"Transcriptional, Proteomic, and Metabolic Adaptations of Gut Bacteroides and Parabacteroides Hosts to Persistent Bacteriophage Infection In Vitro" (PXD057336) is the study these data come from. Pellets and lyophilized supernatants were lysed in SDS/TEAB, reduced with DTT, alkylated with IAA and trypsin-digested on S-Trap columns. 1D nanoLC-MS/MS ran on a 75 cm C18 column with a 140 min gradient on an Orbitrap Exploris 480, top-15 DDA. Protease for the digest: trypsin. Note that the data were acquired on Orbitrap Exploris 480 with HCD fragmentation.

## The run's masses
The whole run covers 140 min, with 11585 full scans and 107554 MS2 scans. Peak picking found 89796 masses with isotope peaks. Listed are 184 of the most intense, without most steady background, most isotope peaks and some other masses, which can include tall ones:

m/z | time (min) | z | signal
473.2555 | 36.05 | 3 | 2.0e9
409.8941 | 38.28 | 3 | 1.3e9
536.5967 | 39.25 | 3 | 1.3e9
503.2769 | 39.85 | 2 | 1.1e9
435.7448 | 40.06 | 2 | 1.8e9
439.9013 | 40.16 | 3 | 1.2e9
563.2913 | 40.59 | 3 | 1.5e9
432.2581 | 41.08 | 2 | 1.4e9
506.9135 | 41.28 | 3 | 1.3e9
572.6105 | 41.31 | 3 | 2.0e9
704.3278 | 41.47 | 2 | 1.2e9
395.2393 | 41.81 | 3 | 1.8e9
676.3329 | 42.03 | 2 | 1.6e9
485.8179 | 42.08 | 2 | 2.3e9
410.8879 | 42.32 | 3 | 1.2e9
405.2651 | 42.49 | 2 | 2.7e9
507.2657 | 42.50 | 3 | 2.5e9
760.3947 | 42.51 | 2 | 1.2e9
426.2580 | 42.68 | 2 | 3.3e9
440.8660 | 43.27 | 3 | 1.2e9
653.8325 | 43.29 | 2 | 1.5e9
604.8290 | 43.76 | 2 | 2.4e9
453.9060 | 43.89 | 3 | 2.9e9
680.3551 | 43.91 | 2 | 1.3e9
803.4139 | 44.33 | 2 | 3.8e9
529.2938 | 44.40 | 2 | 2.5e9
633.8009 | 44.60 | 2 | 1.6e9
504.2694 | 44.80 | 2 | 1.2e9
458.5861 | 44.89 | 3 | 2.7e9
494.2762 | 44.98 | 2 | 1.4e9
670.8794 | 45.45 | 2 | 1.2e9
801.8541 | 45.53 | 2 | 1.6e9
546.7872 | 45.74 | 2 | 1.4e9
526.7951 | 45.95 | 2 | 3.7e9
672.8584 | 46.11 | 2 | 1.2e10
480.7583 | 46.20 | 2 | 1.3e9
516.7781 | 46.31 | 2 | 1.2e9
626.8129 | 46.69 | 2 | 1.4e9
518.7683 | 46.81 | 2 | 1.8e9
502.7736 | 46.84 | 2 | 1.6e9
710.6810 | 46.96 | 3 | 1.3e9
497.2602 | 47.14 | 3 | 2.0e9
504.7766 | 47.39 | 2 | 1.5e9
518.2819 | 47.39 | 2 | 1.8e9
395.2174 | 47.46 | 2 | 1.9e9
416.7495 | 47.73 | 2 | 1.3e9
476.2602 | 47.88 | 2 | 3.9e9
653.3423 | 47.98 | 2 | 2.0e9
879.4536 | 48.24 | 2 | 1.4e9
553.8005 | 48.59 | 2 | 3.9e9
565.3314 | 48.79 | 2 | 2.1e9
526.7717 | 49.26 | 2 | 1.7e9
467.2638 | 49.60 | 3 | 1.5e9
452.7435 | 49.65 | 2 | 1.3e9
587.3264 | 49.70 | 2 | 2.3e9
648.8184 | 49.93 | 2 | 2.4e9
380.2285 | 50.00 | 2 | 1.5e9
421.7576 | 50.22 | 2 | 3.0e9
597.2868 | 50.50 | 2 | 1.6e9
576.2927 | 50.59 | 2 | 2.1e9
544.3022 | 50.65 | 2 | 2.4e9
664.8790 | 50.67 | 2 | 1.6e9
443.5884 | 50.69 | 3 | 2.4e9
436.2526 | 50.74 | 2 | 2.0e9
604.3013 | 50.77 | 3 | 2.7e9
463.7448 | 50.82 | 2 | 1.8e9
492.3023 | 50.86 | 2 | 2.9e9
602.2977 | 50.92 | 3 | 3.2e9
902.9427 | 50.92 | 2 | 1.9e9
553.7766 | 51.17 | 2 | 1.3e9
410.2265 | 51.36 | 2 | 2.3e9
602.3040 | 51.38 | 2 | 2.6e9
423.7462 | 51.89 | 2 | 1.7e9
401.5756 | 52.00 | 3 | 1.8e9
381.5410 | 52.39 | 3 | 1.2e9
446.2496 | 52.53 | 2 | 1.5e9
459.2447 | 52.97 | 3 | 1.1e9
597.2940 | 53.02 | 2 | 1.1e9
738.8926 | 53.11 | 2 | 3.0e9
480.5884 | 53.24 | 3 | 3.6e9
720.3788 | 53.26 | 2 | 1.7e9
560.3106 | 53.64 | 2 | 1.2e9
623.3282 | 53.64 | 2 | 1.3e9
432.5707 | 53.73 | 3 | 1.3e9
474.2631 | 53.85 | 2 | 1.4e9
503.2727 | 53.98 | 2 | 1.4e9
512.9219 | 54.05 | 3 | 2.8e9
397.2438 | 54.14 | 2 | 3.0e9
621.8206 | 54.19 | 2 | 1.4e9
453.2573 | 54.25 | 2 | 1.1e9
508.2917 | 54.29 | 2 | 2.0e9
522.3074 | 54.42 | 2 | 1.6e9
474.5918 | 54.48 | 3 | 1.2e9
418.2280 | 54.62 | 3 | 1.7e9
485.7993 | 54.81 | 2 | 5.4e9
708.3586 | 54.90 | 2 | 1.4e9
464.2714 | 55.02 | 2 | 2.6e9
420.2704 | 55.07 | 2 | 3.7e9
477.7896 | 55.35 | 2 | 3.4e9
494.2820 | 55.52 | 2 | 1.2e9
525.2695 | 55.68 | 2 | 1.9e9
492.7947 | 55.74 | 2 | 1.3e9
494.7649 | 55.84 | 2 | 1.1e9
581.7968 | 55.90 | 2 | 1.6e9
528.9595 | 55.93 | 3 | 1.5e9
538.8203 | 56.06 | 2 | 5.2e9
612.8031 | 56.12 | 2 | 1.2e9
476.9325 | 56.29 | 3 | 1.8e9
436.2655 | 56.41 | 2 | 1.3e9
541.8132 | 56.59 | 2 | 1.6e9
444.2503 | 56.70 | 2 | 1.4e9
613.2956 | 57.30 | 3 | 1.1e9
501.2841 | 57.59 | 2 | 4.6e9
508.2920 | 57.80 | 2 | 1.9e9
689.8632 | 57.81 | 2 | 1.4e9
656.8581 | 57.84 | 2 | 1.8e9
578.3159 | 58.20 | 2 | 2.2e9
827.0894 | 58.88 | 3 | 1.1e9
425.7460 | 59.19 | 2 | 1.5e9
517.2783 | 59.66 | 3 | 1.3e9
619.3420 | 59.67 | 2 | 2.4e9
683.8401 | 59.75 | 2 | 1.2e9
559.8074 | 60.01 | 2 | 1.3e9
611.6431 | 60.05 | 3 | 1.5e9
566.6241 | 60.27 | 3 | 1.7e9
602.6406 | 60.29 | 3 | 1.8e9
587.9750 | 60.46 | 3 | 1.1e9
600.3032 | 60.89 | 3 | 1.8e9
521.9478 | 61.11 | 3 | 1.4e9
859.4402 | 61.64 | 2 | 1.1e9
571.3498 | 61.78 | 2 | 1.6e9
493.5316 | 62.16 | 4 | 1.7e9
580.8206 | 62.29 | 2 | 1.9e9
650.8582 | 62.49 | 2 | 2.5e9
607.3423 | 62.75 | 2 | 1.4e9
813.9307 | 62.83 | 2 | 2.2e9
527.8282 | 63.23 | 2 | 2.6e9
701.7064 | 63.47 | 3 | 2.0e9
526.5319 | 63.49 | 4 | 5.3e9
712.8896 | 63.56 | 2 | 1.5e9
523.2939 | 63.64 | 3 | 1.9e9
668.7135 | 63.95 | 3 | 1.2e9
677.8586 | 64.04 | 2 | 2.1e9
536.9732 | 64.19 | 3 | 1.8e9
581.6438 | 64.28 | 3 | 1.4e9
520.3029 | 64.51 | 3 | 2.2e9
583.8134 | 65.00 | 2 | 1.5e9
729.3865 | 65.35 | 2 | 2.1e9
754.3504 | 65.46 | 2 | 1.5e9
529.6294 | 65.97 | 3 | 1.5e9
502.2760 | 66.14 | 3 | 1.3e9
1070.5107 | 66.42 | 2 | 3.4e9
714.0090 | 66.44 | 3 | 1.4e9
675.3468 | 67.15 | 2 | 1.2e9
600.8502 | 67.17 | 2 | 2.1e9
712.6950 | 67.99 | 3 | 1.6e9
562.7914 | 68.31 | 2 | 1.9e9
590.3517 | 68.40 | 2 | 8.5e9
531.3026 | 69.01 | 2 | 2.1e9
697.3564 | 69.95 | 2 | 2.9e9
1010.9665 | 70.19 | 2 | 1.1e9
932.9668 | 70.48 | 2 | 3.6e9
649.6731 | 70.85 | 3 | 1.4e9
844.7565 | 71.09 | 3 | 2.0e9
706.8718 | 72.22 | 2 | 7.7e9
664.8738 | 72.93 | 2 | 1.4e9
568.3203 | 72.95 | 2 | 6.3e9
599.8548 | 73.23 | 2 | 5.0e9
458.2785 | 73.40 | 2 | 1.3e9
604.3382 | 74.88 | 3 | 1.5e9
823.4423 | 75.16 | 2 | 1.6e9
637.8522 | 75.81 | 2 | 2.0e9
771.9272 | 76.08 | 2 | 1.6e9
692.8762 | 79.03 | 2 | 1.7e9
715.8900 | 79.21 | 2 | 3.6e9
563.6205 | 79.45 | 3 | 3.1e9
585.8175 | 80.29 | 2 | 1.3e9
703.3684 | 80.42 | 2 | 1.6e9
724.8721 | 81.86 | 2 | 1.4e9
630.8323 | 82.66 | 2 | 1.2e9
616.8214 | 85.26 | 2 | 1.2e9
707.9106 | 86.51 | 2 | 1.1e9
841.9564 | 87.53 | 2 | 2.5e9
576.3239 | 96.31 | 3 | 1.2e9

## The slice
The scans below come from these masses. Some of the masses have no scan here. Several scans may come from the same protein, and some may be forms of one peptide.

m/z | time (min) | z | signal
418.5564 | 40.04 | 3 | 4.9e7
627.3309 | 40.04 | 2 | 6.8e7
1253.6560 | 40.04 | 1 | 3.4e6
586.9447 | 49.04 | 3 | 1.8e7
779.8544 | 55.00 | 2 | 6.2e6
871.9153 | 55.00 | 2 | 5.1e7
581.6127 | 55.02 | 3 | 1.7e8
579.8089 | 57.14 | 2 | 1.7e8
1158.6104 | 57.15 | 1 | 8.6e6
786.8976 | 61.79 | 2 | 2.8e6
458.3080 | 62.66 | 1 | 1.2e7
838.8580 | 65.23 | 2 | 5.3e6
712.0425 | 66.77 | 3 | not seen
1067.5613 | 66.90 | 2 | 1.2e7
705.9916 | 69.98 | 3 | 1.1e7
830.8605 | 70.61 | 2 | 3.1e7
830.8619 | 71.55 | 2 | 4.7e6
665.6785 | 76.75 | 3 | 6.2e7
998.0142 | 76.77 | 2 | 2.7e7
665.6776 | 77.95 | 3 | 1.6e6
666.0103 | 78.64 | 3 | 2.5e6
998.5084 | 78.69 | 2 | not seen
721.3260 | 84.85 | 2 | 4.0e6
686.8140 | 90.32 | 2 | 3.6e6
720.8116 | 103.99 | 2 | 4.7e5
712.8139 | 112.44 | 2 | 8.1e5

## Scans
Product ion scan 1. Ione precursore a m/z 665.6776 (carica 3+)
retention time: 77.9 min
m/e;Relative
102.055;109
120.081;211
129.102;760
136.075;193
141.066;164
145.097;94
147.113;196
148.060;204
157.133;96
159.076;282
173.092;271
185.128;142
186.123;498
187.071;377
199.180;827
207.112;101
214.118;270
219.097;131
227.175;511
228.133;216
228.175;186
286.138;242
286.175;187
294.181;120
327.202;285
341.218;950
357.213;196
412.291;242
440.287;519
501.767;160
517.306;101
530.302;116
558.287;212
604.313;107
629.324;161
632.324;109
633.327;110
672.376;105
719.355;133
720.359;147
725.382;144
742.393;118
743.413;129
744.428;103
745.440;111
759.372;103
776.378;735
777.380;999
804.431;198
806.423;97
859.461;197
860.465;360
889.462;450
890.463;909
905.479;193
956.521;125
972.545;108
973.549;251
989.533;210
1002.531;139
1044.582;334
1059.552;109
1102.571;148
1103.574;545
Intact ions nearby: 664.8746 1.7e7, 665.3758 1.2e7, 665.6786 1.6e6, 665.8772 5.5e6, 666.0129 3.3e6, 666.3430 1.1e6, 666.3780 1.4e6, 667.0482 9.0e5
ID: GEVVKPDPNGPTSLYFFK [high]
Source protein: Elongation factor G (DWX27_15790, A0A3E4KYX4, Bacteroides intestinalis)
Fragment matches: 102.06 imm E, 120.08 imm F, 129.10 y_1-H2O, 136.08 imm Y, 147.11 y_1, 159.08 a_2, 187.07 b_2, 286.14 b_3, 294.18 y_2, 501.77 y_8 2+, 604.31 y_4, 725.38 b_7, 804.43 y_6, 905.48 y_7, 1002.53 y_8, 1059.55 y_9
Probably mixed in: IINVLGSDGKLAE [z=2] - 148.06 y_1, 219.10 y_2, 227.18 b_2, 341.22 b_3, 440.29 b_4, 632.32 y_6, 719.36 y_7, 776.38 y_8, 889.46 y_9, 1102.57 y_11

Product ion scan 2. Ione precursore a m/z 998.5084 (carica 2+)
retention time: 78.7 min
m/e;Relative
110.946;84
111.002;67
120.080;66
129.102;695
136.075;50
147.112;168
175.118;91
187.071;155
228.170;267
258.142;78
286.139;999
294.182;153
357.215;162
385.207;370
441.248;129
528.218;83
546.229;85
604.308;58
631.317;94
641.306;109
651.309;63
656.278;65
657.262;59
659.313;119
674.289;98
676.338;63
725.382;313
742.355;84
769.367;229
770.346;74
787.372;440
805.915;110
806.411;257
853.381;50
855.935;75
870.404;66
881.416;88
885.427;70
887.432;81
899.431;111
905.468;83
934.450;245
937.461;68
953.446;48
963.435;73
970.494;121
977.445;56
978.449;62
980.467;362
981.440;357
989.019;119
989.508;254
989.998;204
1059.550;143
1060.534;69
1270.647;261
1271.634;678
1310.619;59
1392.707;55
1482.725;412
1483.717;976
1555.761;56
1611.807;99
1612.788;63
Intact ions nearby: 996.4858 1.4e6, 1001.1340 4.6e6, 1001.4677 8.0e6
Compared with scan 1, the neutral mass is about 0.99 Da heavier. Shared peaks include that scan's b_2, b_3, b_7, y_1, y_2, y_4, y_7 and y_9.
ID: GEVVKPDPN[+0.9840]GPTSLYFFK [high]
Source protein: Elongation factor G (DWX27_15790, A0A3E4KYX4, Bacteroides intestinalis)
Fragment matches: 120.08 imm F, 129.10 y_1-H2O, 136.08 imm Y, 147.11 y_1, 187.07 b_2, 228.17 int(VK), 258.14 a_3, 286.14 b_3, 294.18 y_2, 357.22 a_4, 385.21 b_4, 441.25 y_3, 604.31 y_4, 631.32 b_13-H2O 2+, 725.38 b_7, 742.36 y_13 2+, 769.37 b_15-H2O 2+, 806.41 y_14 2+, 855.94 y_15 2+, 905.47 y_7, 937.46 b_9, 977.45 b_10-NH3, 978.45 b_10-NH3 iso1, 989.51 precursor-H2O 2+, 990.00 precursor-NH3 2+, 1059.55 y_9, 1271.63 y_11, 1392.71 b_14, 1483.72 y_13, 1555.76 b_15, 1611.81 y_14

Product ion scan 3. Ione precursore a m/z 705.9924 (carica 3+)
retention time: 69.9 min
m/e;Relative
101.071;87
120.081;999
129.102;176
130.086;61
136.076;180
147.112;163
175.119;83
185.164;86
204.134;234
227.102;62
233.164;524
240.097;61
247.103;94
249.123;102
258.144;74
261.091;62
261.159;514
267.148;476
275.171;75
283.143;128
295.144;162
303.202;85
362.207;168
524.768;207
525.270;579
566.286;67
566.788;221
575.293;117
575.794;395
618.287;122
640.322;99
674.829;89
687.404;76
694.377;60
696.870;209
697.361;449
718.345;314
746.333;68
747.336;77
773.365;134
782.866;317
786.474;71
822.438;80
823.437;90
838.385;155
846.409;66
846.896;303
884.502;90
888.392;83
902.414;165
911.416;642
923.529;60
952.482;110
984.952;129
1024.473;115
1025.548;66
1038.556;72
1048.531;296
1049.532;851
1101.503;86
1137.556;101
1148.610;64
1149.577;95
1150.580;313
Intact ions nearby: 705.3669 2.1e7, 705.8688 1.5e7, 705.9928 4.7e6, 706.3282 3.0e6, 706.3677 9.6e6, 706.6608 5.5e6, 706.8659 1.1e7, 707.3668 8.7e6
ID: FFEQESLTEDEMREGIR [high]
Source protein: Elongation factor G (DWX27_15790, A0A3E4KYX4, Bacteroides intestinalis)
Fragment matches: 101.07 imm Q, 120.08 imm F, 175.12 y_1, 267.15 a_2, 295.14 b_2, 618.29 y_10 2+, 674.83 y_11 2+, 718.35 y_12 2+, 782.87 y_13 2+, 838.39 y_14-NH3 2+, 846.90 y_14 2+, 902.41 y_15-H2O 2+, 911.42 y_15 2+, 984.95 y_16 2+
Probably mixed in: LFTPEQYEVVGK [z=2] - 147.11 y_1, 204.13 y_2, 261.16 b_2, 303.20 y_3, 362.21 b_3, 694.38 y_6, 822.44 y_7, 1048.53 y_9, 1149.58 y_10

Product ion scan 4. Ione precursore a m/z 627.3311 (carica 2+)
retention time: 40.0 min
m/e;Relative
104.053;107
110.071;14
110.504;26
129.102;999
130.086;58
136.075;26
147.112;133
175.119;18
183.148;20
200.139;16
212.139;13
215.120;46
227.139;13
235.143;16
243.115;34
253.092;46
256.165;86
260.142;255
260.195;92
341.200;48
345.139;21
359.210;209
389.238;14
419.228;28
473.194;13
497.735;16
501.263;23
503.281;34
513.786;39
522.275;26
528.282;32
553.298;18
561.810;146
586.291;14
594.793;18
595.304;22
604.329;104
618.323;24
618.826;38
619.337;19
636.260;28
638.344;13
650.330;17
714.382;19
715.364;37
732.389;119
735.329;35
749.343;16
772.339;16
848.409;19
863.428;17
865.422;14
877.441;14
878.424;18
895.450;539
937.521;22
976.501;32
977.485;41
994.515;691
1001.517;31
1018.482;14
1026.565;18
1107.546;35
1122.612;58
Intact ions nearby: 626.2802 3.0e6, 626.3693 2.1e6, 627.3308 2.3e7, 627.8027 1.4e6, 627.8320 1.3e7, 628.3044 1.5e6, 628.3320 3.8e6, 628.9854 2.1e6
ID: MKVYQTNEIK [high]
Source protein: Elongation factor G (DWX27_15790, A0A3E4KYX4, Bacteroides intestinalis)
Fragment matches: 104.05 imm M, 129.10 y_1-H2O, 130.09 y_1-NH3, 136.08 imm Y, 147.11 y_1, 243.12 b_2-NH3, 260.14 b_2, 260.20 y_2, 341.20 b_3-H2O, 345.14 int(TNE), 359.21 b_3, 389.24 y_3, 473.19 int(QTNE), 497.74 b_8 2+, 503.28 y_4, 522.28 b_4, 553.30 y_9-NH3 2+, 561.81 y_9 2+, 604.33 y_5, 618.32 precursor-H2O 2+, 650.33 b_5, 714.38 y_6-H2O, 715.36 y_6-NH3, 732.39 y_6, 865.42 b_7, 877.44 y_7-H2O, 878.42 y_7-NH3, 895.45 y_7, 976.50 y_8-H2O, 977.49 y_8-NH3, 994.52 y_8, 1107.55 b_9, 1122.61 y_9

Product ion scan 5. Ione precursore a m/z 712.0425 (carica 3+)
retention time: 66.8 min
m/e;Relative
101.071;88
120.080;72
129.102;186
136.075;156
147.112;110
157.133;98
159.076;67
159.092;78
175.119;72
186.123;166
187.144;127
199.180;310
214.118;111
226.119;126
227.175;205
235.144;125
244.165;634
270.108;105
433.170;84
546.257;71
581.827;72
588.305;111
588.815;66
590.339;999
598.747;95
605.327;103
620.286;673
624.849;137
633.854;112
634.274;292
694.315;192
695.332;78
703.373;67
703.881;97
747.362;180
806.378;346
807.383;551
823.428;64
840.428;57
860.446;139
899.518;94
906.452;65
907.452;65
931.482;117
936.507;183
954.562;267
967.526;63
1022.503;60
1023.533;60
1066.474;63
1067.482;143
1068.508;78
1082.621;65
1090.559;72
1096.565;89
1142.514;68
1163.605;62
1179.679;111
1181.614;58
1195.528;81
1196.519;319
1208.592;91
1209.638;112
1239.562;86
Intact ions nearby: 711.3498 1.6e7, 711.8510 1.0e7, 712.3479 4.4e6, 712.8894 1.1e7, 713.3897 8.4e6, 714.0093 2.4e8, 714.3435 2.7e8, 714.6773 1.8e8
ID: VYQTNEIKNIALLGNDGSGK [fairly high]
Source protein: Elongation factor G (DWX27_15790, A0A3E4KYX4, Bacteroides intestinalis)
Fragment matches: 101.07 imm Q, 129.10 y_1-H2O, 136.08 imm Y, 147.11 y_1, 186.12 y_2-H2O, 235.14 a_2, 634.27 y_7, 747.36 y_8, 860.45 y_9, 931.48 y_10, 1090.56 b_9

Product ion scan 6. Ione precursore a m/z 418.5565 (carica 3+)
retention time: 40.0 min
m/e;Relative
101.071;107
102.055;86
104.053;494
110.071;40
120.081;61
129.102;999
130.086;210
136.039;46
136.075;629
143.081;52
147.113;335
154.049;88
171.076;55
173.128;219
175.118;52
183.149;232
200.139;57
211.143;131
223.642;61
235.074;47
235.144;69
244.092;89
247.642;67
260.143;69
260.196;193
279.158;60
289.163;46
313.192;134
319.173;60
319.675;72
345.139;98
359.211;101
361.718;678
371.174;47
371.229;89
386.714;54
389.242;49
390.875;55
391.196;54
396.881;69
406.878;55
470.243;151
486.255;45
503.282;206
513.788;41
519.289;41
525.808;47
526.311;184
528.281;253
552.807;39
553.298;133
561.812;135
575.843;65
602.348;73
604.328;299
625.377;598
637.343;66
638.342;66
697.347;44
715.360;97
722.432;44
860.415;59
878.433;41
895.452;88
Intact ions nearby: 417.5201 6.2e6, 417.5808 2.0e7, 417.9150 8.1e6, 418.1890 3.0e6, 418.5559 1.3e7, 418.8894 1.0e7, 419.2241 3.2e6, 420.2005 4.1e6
Same neutral mass as scan 4, at another charge and at about the same time. Shared peaks include scan 4's b_3, y_1, y_2, y_3, y_4, y_5, y_7 and y_9 2+.
ID: MKVYQTNEIK [high]
Source protein: Elongation factor G (DWX27_15790, A0A3E4KYX4, Bacteroides intestinalis)
Fragment matches: 101.07 imm Q, 102.06 imm E, 104.05 imm M, 129.10 y_1-H2O, 130.09 y_1-NH3, 136.08 imm Y, 147.11 y_1, 260.14 b_2, 260.20 y_2, 345.14 int(TNE), 359.21 b_3, 371.23 y_3-H2O, 389.24 y_3, 391.20 int(VYQ), 486.26 y_4-NH3, 503.28 y_4, 519.29 int(KVYQ), 552.81 y_9-H2O 2+, 553.30 y_9-NH3 2+, 561.81 y_9 2+, 604.33 y_5, 715.36 y_6-NH3, 878.43 y_7-NH3, 895.45 y_7

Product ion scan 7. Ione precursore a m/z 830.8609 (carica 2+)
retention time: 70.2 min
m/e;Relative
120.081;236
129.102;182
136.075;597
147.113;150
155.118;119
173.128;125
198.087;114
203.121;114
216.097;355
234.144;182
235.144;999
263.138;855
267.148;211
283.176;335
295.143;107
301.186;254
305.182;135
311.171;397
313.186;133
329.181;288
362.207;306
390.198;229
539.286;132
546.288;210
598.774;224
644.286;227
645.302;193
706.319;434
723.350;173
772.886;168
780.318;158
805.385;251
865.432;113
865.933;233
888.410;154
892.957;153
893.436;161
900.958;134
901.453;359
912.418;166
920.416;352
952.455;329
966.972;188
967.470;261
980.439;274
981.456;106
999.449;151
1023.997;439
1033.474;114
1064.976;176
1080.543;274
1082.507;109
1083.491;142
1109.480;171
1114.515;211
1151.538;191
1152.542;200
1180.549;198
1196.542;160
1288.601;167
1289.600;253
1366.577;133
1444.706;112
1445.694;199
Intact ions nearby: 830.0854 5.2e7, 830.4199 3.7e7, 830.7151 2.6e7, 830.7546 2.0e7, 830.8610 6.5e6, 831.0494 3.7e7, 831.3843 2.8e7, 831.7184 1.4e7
ID: FFEQESLTEDEMR [fairly high]
Source protein: Elongation factor G (DWX27_15790, A0A3E4KYX4, Bacteroides intestinalis)
Fragment matches: 120.08 imm F, 267.15 a_2, 295.14 b_2, 780.32 y_6, 980.44 y_8, 1109.48 y_9, 1366.58 y_11
Probably mixed in: YVVMSAPSKDDTPM[+15.9949]FVC[+57.0215]GVNEK [z=3] - 147.11 y_1, 263.14 b_2, 362.21 b_3, 390.20 y_3, 546.29 y_5, 706.32 y_6, 805.39 y_7, 952.46 y_8, 1196.54 y_10

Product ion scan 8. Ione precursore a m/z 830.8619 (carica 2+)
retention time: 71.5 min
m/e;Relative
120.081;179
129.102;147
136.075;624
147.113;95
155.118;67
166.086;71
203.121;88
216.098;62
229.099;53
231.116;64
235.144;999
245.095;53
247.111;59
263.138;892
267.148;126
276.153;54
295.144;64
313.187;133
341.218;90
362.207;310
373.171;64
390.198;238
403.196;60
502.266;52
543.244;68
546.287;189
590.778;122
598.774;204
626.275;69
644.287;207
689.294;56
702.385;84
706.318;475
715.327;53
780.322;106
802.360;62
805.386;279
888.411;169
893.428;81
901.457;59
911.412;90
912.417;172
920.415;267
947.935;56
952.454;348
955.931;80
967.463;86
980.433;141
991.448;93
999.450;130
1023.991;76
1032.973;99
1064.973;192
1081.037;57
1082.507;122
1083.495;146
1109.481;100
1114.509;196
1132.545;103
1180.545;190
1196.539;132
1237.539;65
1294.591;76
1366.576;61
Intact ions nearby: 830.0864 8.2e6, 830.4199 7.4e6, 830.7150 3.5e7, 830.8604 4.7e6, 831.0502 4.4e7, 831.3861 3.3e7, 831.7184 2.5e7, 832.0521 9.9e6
Same precursor as scan 7. Shared peaks include that scan's b_2, y_6, y_8, y_9 and y_11.
ID: FFEQESLTEDEMR [fairly high]
Source protein: Elongation factor G (DWX27_15790, A0A3E4KYX4, Bacteroides intestinalis)
Fragment matches: 120.08 imm F, 267.15 a_2, 295.14 b_2, 780.32 y_6, 980.43 y_8, 1109.48 y_9, 1237.54 y_10, 1366.58 y_11
Probably mixed in: YVVM[+15.9949]SAPSKDDTPMFVC[+57.0215]GVNEK [z=3] - 147.11 y_1, 263.14 b_2, 276.15 y_2, 362.21 b_3, 390.20 y_3, 546.29 y_5, 706.32 y_6, 805.39 y_7, 952.45 y_8, 1083.50 y_9, 1180.55 y_10

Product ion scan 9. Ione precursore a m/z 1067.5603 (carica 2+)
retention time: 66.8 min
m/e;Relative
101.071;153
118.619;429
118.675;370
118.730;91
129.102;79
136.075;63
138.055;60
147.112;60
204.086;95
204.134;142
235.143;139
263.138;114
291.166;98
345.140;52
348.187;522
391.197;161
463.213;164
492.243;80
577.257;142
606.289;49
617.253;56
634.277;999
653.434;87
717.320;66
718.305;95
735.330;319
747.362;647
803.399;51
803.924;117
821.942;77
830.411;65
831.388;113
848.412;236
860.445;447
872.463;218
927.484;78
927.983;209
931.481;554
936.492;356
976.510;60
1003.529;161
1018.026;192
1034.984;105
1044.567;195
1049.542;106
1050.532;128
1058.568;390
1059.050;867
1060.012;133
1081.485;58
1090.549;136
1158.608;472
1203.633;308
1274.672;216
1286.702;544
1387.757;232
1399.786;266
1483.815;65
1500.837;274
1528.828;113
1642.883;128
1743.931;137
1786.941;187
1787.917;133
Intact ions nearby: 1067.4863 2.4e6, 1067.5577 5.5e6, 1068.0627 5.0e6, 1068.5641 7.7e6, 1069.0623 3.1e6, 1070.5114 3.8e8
Same neutral mass as scan 5, at another charge and at about the same time. The peaks in common include that scan's b_9, y_1, y_7, y_8, y_9 and y_10.
ID: VYQTNEIKNIALLGNDGSGK [high]
Source protein: Elongation factor G (DWX27_15790, A0A3E4KYX4, Bacteroides intestinalis)
Fragment matches: 101.07 imm Q, 129.10 y_1-H2O, 136.08 imm Y, 147.11 y_1, 204.13 y_2, 235.14 a_2, 263.14 b_2, 291.17 y_3, 345.14 int(TNE), 348.19 y_4, 391.20 b_3, 463.21 y_5, 492.24 b_4, 577.26 y_6, 606.29 b_5, 617.25 y_7-NH3, 634.28 y_7, 717.32 b_6-H2O, 718.31 b_6-NH3, 735.33 b_6, 747.36 y_8, 821.94 y_16 2+, 831.39 b_7-NH3, 848.41 b_7, 860.45 y_9, 872.46 y_17 2+, 927.48 y_18-H2O 2+, 927.98 y_18-NH3 2+, 931.48 y_10, 936.49 y_18 2+, 976.51 b_8, 1018.03 y_19 2+, 1044.57 y_11, 1059.05 precursor-NH3 2+, 1090.55 b_9, 1158.61 y_12, 1203.63 b_10, 1274.67 b_11, 1286.70 y_13, 1387.76 b_12, 1399.79 y_14, 1483.82 b_13-NH3, 1500.84 b_13, 1528.83 y_15, 1642.88 y_16, 1743.93 y_17, 1786.94 b_16

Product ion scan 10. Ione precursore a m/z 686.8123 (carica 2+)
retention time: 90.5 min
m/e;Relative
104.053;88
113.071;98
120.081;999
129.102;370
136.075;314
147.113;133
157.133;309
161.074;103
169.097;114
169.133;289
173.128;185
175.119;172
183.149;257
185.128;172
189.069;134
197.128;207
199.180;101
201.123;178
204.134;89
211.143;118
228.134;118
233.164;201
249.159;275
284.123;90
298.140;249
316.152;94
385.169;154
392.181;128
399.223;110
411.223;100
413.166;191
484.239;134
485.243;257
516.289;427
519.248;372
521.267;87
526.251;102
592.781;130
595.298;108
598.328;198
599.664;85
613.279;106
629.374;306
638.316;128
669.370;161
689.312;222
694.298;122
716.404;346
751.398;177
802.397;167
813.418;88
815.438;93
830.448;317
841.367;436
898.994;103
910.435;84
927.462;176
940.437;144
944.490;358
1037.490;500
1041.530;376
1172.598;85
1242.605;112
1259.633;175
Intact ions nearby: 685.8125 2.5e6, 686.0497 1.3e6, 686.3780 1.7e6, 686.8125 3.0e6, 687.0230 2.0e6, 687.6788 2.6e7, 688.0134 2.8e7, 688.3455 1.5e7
ID: GMFPVFC[+57.0215]VC[+57.0215]AGK [high]
Source protein: Elongation factor G (DWX27_15790, A0A3E4KYX4, Bacteroides intestinalis)
Fragment matches: 104.05 imm M, 120.08 imm F, 129.10 y_1-H2O, 147.11 y_1, 161.07 a_2, 189.07 b_2, 204.13 y_2, 519.25 y_9 2+, 592.78 y_10 2+, 694.30 y_6, 841.37 y_7, 940.44 y_8, 1037.49 y_9
Probably mixed in: LYDPAEISDLNNSINNLR [z=3] - 175.12 y_1, 392.18 b_3, 516.29 y_4, 629.37 y_5, 689.31 b_6, 716.40 y_6, 802.40 b_7, 830.45 y_7, 944.49 y_8, 1172.60 y_10, 1259.63 y_11

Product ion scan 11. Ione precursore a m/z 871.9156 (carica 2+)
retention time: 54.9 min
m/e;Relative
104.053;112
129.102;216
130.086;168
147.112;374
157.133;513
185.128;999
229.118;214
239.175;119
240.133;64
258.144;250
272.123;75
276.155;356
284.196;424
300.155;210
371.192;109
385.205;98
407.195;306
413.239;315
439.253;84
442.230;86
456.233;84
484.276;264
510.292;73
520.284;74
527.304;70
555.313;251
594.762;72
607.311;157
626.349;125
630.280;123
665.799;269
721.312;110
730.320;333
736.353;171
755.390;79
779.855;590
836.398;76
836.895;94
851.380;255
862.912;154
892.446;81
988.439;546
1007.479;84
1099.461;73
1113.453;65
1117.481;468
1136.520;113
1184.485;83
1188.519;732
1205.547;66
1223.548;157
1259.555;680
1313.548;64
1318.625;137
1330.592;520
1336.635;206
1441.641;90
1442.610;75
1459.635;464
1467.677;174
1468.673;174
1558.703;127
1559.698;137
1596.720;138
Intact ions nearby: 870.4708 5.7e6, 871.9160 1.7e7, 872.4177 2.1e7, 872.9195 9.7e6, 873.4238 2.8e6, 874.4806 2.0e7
ID: ALVEAAAEHDESLMEK [high]
Source protein: Elongation factor G (DWX27_15790, A0A3E4KYX4, Bacteroides intestinalis)
Fragment matches: 104.05 imm M, 129.10 y_1-H2O, 130.09 y_1-NH3, 147.11 y_1, 157.13 a_2, 185.13 b_2, 229.12 int(VE), 258.14 y_2-H2O, 272.12 int(EAA), 276.16 y_2, 284.20 b_3, 300.16 int(VEA), 371.19 int(VEAA), 407.20 y_3, 413.24 b_4, 484.28 b_5, 520.28 y_4, 555.31 b_6, 594.76 y_10 2+, 607.31 y_5, 626.35 b_7, 630.28 y_11 2+, 665.80 y_12 2+, 721.31 y_13-H2O 2+, 730.32 y_13 2+, 736.35 y_6, 755.39 b_8, 779.86 y_14 2+, 836.40 y_15 2+, 836.90 y_15 2+ iso1, 851.38 y_7, 862.91 precursor-H2O 2+, 892.45 b_9, 988.44 y_8, 1007.48 b_10, 1099.46 y_9-H2O, 1117.48 y_9, 1136.52 b_11, 1188.52 y_10, 1205.55 b_12-H2O, 1223.55 b_12, 1259.56 y_11, 1318.63 b_13-H2O, 1330.59 y_12, 1336.64 b_13, 1442.61 y_13-NH3, 1459.64 y_13, 1467.68 b_14, 1468.67 b_14 iso1, 1558.70 y_14, 1559.70 y_14 iso1, 1596.72 b_15

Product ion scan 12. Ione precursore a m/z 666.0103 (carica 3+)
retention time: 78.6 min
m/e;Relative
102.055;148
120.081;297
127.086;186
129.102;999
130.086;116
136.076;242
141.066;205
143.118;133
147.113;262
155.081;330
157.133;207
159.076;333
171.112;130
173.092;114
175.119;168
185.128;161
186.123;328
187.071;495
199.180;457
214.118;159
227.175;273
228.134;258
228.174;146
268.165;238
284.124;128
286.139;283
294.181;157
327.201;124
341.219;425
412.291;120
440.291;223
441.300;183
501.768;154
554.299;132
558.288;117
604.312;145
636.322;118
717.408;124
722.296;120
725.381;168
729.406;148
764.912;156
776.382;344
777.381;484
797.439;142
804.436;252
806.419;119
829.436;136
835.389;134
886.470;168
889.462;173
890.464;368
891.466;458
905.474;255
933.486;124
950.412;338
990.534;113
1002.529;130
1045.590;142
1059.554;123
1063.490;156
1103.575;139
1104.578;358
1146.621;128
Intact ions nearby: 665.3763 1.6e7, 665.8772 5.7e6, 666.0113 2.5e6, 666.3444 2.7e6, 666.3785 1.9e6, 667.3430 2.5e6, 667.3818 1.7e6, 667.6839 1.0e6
The same neutral mass as scan 2, at another charge and at about the same time. The peaks in common include scan 2's b_2, b_3, b_7, y_1, y_2, y_4, y_7 and y_9.
ID: GEVVKPDPN[+0.9840]GPTSLYFFK [fairly high]
Source protein: Elongation factor G (DWX27_15790, A0A3E4KYX4, Bacteroides intestinalis)
Fragment matches: 102.06 imm E, 120.08 imm F, 129.10 y_1-H2O, 130.09 y_1-NH3, 136.08 imm Y, 147.11 y_1, 159.08 a_2, 187.07 b_2, 286.14 b_3, 294.18 y_2, 501.77 y_8 2+, 604.31 y_4, 636.32 y_11 2+, 717.41 y_5, 725.38 b_7, 804.44 y_6, 905.47 y_7, 1002.53 y_8, 1059.55 y_9

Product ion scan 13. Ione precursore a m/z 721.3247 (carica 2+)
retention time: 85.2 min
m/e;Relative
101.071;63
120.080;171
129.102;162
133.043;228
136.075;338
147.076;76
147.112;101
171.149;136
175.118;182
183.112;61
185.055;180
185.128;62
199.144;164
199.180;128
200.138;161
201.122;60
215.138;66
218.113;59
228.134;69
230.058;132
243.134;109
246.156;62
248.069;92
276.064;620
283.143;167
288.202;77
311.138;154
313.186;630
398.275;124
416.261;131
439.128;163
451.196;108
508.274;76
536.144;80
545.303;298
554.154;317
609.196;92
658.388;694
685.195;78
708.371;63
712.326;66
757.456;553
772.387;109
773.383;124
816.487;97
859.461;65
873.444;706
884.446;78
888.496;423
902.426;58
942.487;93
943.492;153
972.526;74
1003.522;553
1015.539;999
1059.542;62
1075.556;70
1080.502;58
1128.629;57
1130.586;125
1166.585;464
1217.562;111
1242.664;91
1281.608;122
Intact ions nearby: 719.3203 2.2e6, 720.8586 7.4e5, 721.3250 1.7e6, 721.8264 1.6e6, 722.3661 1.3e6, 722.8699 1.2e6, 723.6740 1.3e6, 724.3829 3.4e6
ID: C[+57.0215]DYDMVLEQLR [high]
Source protein: Elongation factor G (DWX27_15790, A0A3E4KYX4, Bacteroides intestinalis)
Fragment matches: 101.07 imm Q, 133.04 a_1, 136.08 imm Y, 175.12 y_1, 215.14 int(LE-CO), 243.13 int(LE), 248.07 a_2, 276.06 b_2, 288.20 y_2, 416.26 y_3, 439.13 b_3, 536.14 b_4-H2O, 545.30 y_4, 554.15 b_4, 658.39 y_5, 685.20 b_5, 712.33 precursor-H2O 2+, 757.46 y_6, 888.50 y_7, 1003.52 y_8, 1166.59 y_9, 1281.61 y_10

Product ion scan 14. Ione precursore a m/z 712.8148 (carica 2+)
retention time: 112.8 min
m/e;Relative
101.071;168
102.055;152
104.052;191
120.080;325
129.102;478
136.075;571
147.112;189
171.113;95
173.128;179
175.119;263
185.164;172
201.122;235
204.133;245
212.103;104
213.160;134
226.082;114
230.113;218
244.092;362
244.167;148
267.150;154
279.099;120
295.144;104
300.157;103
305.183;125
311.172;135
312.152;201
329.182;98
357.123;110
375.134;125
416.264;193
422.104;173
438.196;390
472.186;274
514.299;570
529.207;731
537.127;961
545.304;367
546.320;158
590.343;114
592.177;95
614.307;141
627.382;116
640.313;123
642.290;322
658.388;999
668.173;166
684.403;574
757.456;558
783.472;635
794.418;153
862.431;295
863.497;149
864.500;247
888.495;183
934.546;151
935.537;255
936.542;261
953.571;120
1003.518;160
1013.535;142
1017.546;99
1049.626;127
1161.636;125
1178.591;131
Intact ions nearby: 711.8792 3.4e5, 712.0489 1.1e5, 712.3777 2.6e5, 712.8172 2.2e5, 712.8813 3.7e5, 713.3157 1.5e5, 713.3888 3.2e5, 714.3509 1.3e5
Against scan 13, the neutral mass is about 17.02 Da lighter. Recurring here: scan 13's y_1, y_3, y_4, y_5, y_6, y_7 and y_8. Shifted by that mass: scan 13's b_3 to 422.10, b_4 to 537.13, b_5 to 668.17.
ID: C[+39.9949]DYDMVLEQLR [medium]
Source protein: Elongation factor G (DWX27_15790, A0A3E4KYX4, Bacteroides intestinalis), if the peptide is right
Fragment matches: 101.07 imm Q, 102.06 imm E, 104.05 imm M, 136.08 imm Y, 175.12 y_1, 416.26 y_3, 422.10 b_3, 537.13 b_4, 545.30 y_4, 658.39 y_5, 668.17 b_5, 757.46 y_6, 888.50 y_7, 1003.52 y_8

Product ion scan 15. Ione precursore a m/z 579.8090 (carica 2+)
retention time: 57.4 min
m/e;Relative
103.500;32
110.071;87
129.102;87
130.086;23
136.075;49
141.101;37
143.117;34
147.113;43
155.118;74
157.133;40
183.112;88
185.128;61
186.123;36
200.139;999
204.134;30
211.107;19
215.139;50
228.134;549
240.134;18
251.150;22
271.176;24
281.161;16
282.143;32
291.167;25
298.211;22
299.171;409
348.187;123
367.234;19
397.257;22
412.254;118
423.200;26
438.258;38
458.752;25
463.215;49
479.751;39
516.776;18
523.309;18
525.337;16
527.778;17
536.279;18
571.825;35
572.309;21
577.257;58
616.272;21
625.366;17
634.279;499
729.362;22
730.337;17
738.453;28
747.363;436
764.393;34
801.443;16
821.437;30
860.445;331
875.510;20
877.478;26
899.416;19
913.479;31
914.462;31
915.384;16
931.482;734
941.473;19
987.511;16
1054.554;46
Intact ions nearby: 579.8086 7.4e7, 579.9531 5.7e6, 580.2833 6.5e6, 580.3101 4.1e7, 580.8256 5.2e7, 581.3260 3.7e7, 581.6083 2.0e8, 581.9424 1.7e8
Relative to scan 5, the neutral mass is about 975.50 Da lighter. The peaks in common include that scan's y_1, y_7, y_8, y_9 and y_10.
ID: NIALLGNDGSGK [high]
Source protein: Elongation factor G (DWX27_15790, A0A3E4KYX4, Bacteroides intestinalis)
Fragment matches: 129.10 y_1-H2O, 130.09 y_1-NH3, 147.11 y_1, 157.13 int(IA-CO), 185.13 int(IA), 186.12 y_2-H2O, 200.14 a_2, 204.13 y_2, 211.11 b_2-NH3, 228.13 b_2, 271.18 a_3, 281.16 b_3-H2O, 282.14 b_3-NH3, 291.17 y_3, 298.21 int(IAL), 299.17 b_3, 348.19 y_4, 412.25 b_4, 463.22 y_5, 525.34 b_5, 577.26 y_6, 616.27 y_7-H2O, 634.28 y_7, 730.34 y_8-NH3, 747.36 y_8, 860.45 y_9, 913.48 y_10-H2O, 914.46 y_10-NH3, 931.48 y_10

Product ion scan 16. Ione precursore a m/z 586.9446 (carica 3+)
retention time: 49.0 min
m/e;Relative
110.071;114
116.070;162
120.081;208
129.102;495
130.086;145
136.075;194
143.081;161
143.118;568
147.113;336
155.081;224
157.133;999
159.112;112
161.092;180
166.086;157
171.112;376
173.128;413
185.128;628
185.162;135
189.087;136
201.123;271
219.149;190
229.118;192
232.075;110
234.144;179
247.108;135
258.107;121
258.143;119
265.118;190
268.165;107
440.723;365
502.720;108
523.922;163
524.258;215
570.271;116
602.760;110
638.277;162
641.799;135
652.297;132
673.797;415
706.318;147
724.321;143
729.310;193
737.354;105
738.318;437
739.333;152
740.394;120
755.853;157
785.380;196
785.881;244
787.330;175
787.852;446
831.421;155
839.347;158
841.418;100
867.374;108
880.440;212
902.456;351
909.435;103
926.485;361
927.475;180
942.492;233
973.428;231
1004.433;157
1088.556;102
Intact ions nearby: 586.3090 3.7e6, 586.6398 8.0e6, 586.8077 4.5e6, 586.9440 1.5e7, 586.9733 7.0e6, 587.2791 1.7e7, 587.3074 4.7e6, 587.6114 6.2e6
Compared with scan 11, this peptide measures about 16.00 Da heavier. Shared peaks include scan 11's b_2 and y_1. Shifted by that mass, divided by the ion's charge: scan 11's y_7 to 867.37, y_8 to 1004.43, y_10 2+ to 602.76, y_11 2+ to 638.28, y_12 2+ to 673.80.
ID: ALVEAAAEHDESLM[+15.9949]EK [high]
Source protein: Elongation factor G (DWX27_15790, A0A3E4KYX4, Bacteroides intestinalis)
Fragment matches: 110.07 imm H, 129.10 y_1-H2O, 130.09 y_1-NH3, 147.11 y_1, 157.13 a_2, 185.13 b_2, 258.14 y_2-H2O, 502.72 y_8 2+, 602.76 y_10 2+, 638.28 y_11 2+, 641.80 y_12-CH4SO 2+, 673.80 y_12 2+, 706.32 y_13-CH4SO 2+, 729.31 y_13-H2O 2+, 738.32 y_13 2+, 755.85 y_14-CH4SO 2+, 787.85 y_14 2+, 867.37 y_7, 1004.43 y_8

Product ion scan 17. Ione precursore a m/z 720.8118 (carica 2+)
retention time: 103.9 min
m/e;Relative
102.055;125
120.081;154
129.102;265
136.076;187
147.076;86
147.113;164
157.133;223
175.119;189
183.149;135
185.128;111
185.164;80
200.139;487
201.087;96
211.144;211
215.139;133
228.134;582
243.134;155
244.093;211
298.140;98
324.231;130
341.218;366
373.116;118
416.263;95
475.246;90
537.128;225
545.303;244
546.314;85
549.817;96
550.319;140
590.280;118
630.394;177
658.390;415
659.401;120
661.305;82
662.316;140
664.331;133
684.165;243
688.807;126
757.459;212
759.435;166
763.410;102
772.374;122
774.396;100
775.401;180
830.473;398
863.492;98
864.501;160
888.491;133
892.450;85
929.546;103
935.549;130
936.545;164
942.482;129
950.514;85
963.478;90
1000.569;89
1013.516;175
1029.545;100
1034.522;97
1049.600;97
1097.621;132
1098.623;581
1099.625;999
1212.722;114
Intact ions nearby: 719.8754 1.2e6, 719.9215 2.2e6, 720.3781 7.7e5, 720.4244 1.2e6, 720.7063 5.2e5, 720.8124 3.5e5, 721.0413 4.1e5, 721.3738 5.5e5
Compared with scan 13, the neutral mass is about 1.03 Da lighter. Recurring here: scan 13's y_1, y_3, y_4, y_5 and y_6. Moved by the same mass: that scan's b_5 to 684.17.
ID: C[+39.9949]DYDM[+15.9949]VLEQLR [medium]
Source protein: Elongation factor G (DWX27_15790, A0A3E4KYX4, Bacteroides intestinalis), if the peptide is right
Fragment matches: 102.06 imm E, 136.08 imm Y, 175.12 y_1, 416.26 y_3, 537.13 b_4, 545.30 y_4, 658.39 y_5, 684.17 b_5, 757.46 y_6

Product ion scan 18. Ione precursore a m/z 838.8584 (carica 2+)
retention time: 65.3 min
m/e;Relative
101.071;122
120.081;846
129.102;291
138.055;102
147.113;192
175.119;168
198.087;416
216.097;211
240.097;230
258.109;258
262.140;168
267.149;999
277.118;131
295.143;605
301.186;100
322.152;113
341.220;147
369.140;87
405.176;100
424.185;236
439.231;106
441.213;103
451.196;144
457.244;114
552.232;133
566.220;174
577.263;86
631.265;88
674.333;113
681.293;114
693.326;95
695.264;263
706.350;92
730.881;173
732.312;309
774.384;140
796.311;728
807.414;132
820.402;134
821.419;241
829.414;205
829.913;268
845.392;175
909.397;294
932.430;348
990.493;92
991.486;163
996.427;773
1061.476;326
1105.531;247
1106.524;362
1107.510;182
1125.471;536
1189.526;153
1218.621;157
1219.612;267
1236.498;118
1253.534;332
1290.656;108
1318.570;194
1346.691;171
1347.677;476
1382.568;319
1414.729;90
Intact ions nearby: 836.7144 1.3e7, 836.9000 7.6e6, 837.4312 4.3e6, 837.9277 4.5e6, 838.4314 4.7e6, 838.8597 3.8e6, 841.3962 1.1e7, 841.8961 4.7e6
Against scan 8, the neutral mass is about 15.99 Da heavier. Recurring here: that scan's b_2. Moved by the same mass: that scan's y_6 to 796.31, y_8 to 996.43, y_9 to 1125.47, y_10 to 1253.53, y_11 to 1382.57.
ID: FFEQESLTEDEM[+15.9949]R [high]
Source protein: Elongation factor G (DWX27_15790, A0A3E4KYX4, Bacteroides intestinalis)
Fragment matches: 101.07 imm Q, 120.08 imm F, 175.12 y_1, 240.10 int(EQ-H2O), 258.11 int(EQ), 267.15 a_2, 277.12 int(FE), 295.14 b_2, 322.15 y_2, 405.18 int(FEQ), 424.19 b_3, 451.20 y_3, 566.22 y_4, 631.27 y_5-CH4SO, 695.26 y_5, 732.31 y_6-CH4SO, 796.31 y_6, 845.39 y_7-CH4SO, 909.40 y_7, 932.43 y_8-CH4SO, 996.43 y_8, 1061.48 y_9-CH4SO, 1125.47 y_9, 1189.53 y_10-CH4SO, 1236.50 y_10-NH3, 1253.53 y_10, 1318.57 y_11-CH4SO, 1382.57 y_11

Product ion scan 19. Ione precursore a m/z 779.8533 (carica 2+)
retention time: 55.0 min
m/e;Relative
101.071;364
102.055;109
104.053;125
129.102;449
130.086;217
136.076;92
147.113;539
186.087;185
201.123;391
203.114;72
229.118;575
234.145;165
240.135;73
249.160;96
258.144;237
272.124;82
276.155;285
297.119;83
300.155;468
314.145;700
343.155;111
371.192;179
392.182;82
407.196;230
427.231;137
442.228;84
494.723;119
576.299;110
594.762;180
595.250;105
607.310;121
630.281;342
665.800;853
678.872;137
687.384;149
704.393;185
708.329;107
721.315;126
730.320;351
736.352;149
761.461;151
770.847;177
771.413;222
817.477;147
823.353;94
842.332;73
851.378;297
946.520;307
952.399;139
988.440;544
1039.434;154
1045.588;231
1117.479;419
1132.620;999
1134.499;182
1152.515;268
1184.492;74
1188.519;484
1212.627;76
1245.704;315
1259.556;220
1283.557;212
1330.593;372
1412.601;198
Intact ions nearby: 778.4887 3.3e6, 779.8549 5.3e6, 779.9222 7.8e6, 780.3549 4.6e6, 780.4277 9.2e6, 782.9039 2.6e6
Against scan 11, this peptide measures about 184.12 Da lighter. The two peak together, so the shorter may have broken off the longer in the ion source. The peaks in common include scan 11's y_9, y_10, y_10 2+, y_11, y_11 2+, y_12, y_12 2+ and y_13 2+. Moved by the same mass: that scan's b_4 to 229.12 (b_2 here), b_5 to 300.16 (b_3 here), b_6 to 371.19 (b_4 here), b_7 to 442.23 (b_5 here), b_9 to 708.33 (b_7 here).
ID: VEAAAEHDESLMEK [high]
Source protein: Elongation factor G (DWX27_15790, A0A3E4KYX4, Bacteroides intestinalis)
Fragment matches: 102.06 imm E, 104.05 imm M, 129.10 y_1-H2O, 130.09 y_1-NH3, 147.11 y_1, 201.12 a_2, 229.12 b_2, 258.14 y_2-H2O, 272.12 int(EAA), 276.16 y_2, 300.16 b_3, 371.19 b_4, 407.20 y_3, 442.23 b_5, 494.72 y_8 2+, 594.76 y_10 2+, 607.31 y_5, 630.28 y_11 2+, 665.80 y_12 2+, 708.33 b_7, 721.32 y_13-H2O 2+, 730.32 y_13 2+, 736.35 y_6, 770.85 precursor-H2O 2+, 823.35 b_8, 851.38 y_7, 952.40 b_9, 988.44 y_8, 1039.43 b_10, 1117.48 y_9, 1134.50 b_11-H2O, 1152.52 b_11, 1188.52 y_10, 1259.56 y_11, 1283.56 b_12, 1330.59 y_12, 1412.60 b_13

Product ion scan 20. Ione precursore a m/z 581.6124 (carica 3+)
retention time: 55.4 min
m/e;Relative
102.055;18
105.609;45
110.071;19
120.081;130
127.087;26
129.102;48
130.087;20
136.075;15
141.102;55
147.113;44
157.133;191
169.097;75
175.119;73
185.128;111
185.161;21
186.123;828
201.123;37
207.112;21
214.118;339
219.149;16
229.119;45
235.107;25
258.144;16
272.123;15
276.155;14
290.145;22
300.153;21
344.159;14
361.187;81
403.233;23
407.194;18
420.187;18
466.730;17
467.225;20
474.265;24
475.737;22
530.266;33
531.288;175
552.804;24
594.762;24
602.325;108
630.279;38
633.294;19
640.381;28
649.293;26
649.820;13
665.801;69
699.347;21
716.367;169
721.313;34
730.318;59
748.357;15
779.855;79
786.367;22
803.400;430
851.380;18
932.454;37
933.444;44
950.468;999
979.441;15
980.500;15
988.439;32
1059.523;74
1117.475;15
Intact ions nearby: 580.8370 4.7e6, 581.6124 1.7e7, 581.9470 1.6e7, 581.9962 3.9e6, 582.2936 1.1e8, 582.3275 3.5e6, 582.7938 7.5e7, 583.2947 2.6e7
The same neutral mass as scan 11, at another charge and at about the same time. Shared peaks include that scan's y_7, y_8, y_9, y_10 2+, y_11 2+, y_12 2+, y_13 2+ and y_14 2+.
ID: ALVEAAAEHDESLMEK [high]
Source protein: Elongation factor G (DWX27_15790, A0A3E4KYX4, Bacteroides intestinalis)
Fragment matches: 102.06 imm E, 110.07 imm H, 129.10 y_1-H2O, 130.09 y_1-NH3, 147.11 y_1, 157.13 a_2, 185.13 b_2, 258.14 y_2-H2O, 276.16 y_2, 407.19 y_3, 594.76 y_10 2+, 630.28 y_11 2+, 665.80 y_12 2+, 721.31 y_13-H2O 2+, 730.32 y_13 2+, 779.86 y_14 2+, 851.38 y_7, 988.44 y_8, 1117.48 y_9
Probably mixed in: NVFSNAGALDR [z=2] - 175.12 y_1, 214.12 b_2, 290.15 y_2, 361.19 b_3, 474.27 y_4, 531.29 y_5, 602.33 y_6, 633.29 b_6, 716.37 y_7, 803.40 y_8, 950.47 y_9

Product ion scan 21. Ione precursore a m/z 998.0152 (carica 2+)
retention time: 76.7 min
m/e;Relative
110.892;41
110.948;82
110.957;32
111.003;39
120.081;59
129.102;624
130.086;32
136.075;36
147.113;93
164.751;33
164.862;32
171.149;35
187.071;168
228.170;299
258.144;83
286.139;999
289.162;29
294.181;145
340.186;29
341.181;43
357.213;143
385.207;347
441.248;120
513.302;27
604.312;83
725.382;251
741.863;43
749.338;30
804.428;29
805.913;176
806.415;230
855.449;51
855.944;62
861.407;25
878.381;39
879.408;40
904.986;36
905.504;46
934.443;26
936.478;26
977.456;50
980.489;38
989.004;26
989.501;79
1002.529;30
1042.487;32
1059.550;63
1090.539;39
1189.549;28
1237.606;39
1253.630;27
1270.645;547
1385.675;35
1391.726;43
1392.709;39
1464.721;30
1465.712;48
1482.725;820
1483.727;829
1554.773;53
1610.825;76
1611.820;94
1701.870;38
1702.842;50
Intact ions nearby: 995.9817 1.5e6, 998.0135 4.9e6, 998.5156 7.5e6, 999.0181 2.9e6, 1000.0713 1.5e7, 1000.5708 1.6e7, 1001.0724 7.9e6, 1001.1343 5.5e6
The same neutral mass as scan 1, in a different charge state. The peaks in common include that scan's b_3, b_7, y_1, y_2, y_4, y_6, y_8 and y_9.
ID: GEVVKPDPNGPTSLYFFK [high]
Source protein: Elongation factor G (DWX27_15790, A0A3E4KYX4, Bacteroides intestinalis)
Fragment matches: 120.08 imm F, 129.10 y_1-H2O, 130.09 y_1-NH3, 136.08 imm Y, 147.11 y_1, 187.07 b_2, 228.17 int(VK), 258.14 a_3, 286.14 b_3, 294.18 y_2, 341.18 int(KPD), 357.21 a_4, 385.21 b_4, 441.25 y_3, 513.30 b_5, 604.31 y_4, 725.38 b_7, 741.86 y_13 2+, 804.43 y_6, 805.91 y_14 2+, 806.42 y_14 2+ iso1, 855.45 y_15 2+, 855.94 y_15 2+ iso1, 904.99 y_16 2+, 936.48 b_9, 989.00 precursor-H2O 2+, 989.50 precursor-NH3 2+, 1002.53 y_8, 1059.55 y_9, 1253.63 y_11-NH3, 1270.65 y_11, 1385.68 y_12, 1391.73 b_14, 1464.72 y_13-H2O, 1465.71 y_13-H2O iso1, 1482.73 y_13, 1483.73 y_13 iso1, 1554.77 b_15, 1610.83 y_14, 1611.82 y_14 iso1

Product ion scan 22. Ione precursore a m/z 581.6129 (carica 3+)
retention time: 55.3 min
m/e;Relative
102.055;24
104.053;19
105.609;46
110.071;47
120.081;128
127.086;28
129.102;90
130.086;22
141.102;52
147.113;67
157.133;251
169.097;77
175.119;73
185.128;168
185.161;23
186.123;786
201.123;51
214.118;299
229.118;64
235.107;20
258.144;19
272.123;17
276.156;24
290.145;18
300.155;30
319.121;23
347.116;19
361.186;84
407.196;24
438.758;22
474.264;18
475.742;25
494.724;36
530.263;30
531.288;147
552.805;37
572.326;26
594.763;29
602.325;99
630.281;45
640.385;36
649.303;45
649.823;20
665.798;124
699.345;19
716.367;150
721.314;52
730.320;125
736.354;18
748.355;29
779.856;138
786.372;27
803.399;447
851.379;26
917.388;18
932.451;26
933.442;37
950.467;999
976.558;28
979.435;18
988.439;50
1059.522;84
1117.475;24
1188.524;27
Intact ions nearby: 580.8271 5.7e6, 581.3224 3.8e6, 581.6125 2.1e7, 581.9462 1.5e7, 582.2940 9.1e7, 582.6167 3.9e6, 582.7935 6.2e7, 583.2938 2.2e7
The same neutral mass as scan 11, at another charge and at about the same time. Shared peaks include that scan's y_8, y_9, y_10, y_10 2+, y_11 2+, y_12 2+, y_13 2+ and y_14 2+.
ID: ALVEAAAEHDESLMEK [high]
Source protein: Elongation factor G (DWX27_15790, A0A3E4KYX4, Bacteroides intestinalis)
Fragment matches: 102.06 imm E, 104.05 imm M, 110.07 imm H, 129.10 y_1-H2O, 130.09 y_1-NH3, 147.11 y_1, 157.13 a_2, 185.13 b_2, 258.14 y_2-H2O, 272.12 int(EAA), 276.16 y_2, 300.16 int(VEA), 407.20 y_3, 494.72 y_8 2+, 594.76 y_10 2+, 630.28 y_11 2+, 665.80 y_12 2+, 721.31 y_13-H2O 2+, 730.32 y_13 2+, 736.35 y_6, 779.86 y_14 2+, 851.38 y_7, 988.44 y_8, 1117.48 y_9, 1188.52 y_10
Probably mixed in: NVFSNAGALDR [z=2] - 175.12 y_1, 214.12 b_2, 290.15 y_2, 361.19 b_3, 474.26 y_4, 531.29 y_5, 602.33 y_6, 716.37 y_7, 803.40 y_8, 950.47 y_9

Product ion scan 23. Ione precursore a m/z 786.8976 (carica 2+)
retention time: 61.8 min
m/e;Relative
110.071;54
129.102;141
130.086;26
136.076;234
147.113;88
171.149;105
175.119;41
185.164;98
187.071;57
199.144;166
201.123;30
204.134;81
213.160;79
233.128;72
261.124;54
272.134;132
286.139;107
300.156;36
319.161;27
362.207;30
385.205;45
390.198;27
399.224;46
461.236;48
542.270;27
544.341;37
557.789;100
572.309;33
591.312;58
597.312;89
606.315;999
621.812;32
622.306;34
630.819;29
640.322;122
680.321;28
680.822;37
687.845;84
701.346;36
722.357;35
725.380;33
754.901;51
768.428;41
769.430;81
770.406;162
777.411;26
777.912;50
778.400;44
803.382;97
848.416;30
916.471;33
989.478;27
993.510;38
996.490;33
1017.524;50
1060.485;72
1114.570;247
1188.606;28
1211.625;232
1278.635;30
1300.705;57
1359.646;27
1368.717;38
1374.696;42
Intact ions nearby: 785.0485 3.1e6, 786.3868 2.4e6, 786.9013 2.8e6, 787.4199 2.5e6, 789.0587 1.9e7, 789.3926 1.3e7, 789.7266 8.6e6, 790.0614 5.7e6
Relative to scan 1, this peptide measures about 422.23 Da lighter. Recurring here: that scan's b_2, b_3 and b_7.
ID: GEVVKPDPNGPTSLY [high]
Source protein: Elongation factor G (DWX27_15790, A0A3E4KYX4, Bacteroides intestinalis)
Fragment matches: 136.08 imm Y, 187.07 b_2, 286.14 b_3, 385.21 b_4, 630.82 b_13-H2O 2+, 687.85 b_14-NH3 2+, 725.38 b_7, 778.40 precursor-NH3 2+, 848.42 y_8, 993.51 b_10, 1060.49 y_10, 1188.61 y_11, 1278.64 b_13, 1368.72 y_13-H2O, 1374.70 b_14-NH3

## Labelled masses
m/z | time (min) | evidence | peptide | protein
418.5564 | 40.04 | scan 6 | MKVYQTNEIK | Elongation factor G (A0A3E4KYX4)
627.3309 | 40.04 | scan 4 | MKVYQTNEIK | Elongation factor G (A0A3E4KYX4)
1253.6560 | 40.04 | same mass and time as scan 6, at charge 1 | MKVYQTNEIK | Elongation factor G (A0A3E4KYX4)
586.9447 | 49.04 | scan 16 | ALVEAAAEHDESLM[+15.9949]EK | Elongation factor G (A0A3E4KYX4)
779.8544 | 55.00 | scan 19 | VEAAAEHDESLMEK | Elongation factor G (A0A3E4KYX4)
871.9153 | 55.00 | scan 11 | ALVEAAAEHDESLMEK | Elongation factor G (A0A3E4KYX4)
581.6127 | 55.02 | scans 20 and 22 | ALVEAAAEHDESLMEK | Elongation factor G (A0A3E4KYX4)
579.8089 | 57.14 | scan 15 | NIALLGNDGSGK | Elongation factor G (A0A3E4KYX4)
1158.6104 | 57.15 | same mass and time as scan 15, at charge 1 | NIALLGNDGSGK | Elongation factor G (A0A3E4KYX4)
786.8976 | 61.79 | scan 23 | GEVVKPDPNGPTSLY | Elongation factor G (A0A3E4KYX4)
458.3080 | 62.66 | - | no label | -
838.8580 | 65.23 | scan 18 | FFEQESLTEDEM[+15.9949]R | Elongation factor G (A0A3E4KYX4)
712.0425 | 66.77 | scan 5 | VYQTNEIKNIALLGNDGSGK | Elongation factor G (A0A3E4KYX4)
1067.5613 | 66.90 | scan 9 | VYQTNEIKNIALLGNDGSGK | Elongation factor G (A0A3E4KYX4)
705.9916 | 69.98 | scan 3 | FFEQESLTEDEMREGIR | Elongation factor G (A0A3E4KYX4)
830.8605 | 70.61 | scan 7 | FFEQESLTEDEMR | Elongation factor G (A0A3E4KYX4)
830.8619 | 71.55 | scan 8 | FFEQESLTEDEMR | Elongation factor G (A0A3E4KYX4)
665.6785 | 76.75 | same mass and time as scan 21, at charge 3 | GEVVKPDPNGPTSLYFFK | Elongation factor G (A0A3E4KYX4)
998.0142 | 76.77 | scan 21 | GEVVKPDPNGPTSLYFFK | Elongation factor G (A0A3E4KYX4)
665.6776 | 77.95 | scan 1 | GEVVKPDPNGPTSLYFFK | Elongation factor G (A0A3E4KYX4)
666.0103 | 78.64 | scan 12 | GEVVKPDPN[+0.9840]GPTSLYFFK | Elongation factor G (A0A3E4KYX4)
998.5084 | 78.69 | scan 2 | GEVVKPDPN[+0.9840]GPTSLYFFK | Elongation factor G (A0A3E4KYX4)
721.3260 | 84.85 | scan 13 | C[+57.0215]DYDMVLEQLR | Elongation factor G (A0A3E4KYX4)
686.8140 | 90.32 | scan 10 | GMFPVFC[+57.0215]VC[+57.0215]AGK | Elongation factor G (A0A3E4KYX4)
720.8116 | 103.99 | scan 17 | C[+39.9949]DYDM[+15.9949]VLEQLR (uncertain) | Elongation factor G (A0A3E4KYX4), if the peptide is right
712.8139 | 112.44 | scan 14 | C[+39.9949]DYDMVLEQLR (uncertain) | Elongation factor G (A0A3E4KYX4), if the peptide is right

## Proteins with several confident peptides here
- Scans 1, 2, 3, 4, 5, 6, 7, 8, 9, 10, 11, 12, 13, 15, 16, 18, 19, 20, 21, 22 and 23: 11 peptides of Elongation factor G (DWX27_15790, A0A3E4KYX4, Bacteroides intestinalis). These scans cover residues 1-22, 141-151, 211-243, 250-261 and 290-307 of its 718 residues. Scans 14 and 17 may belong here too.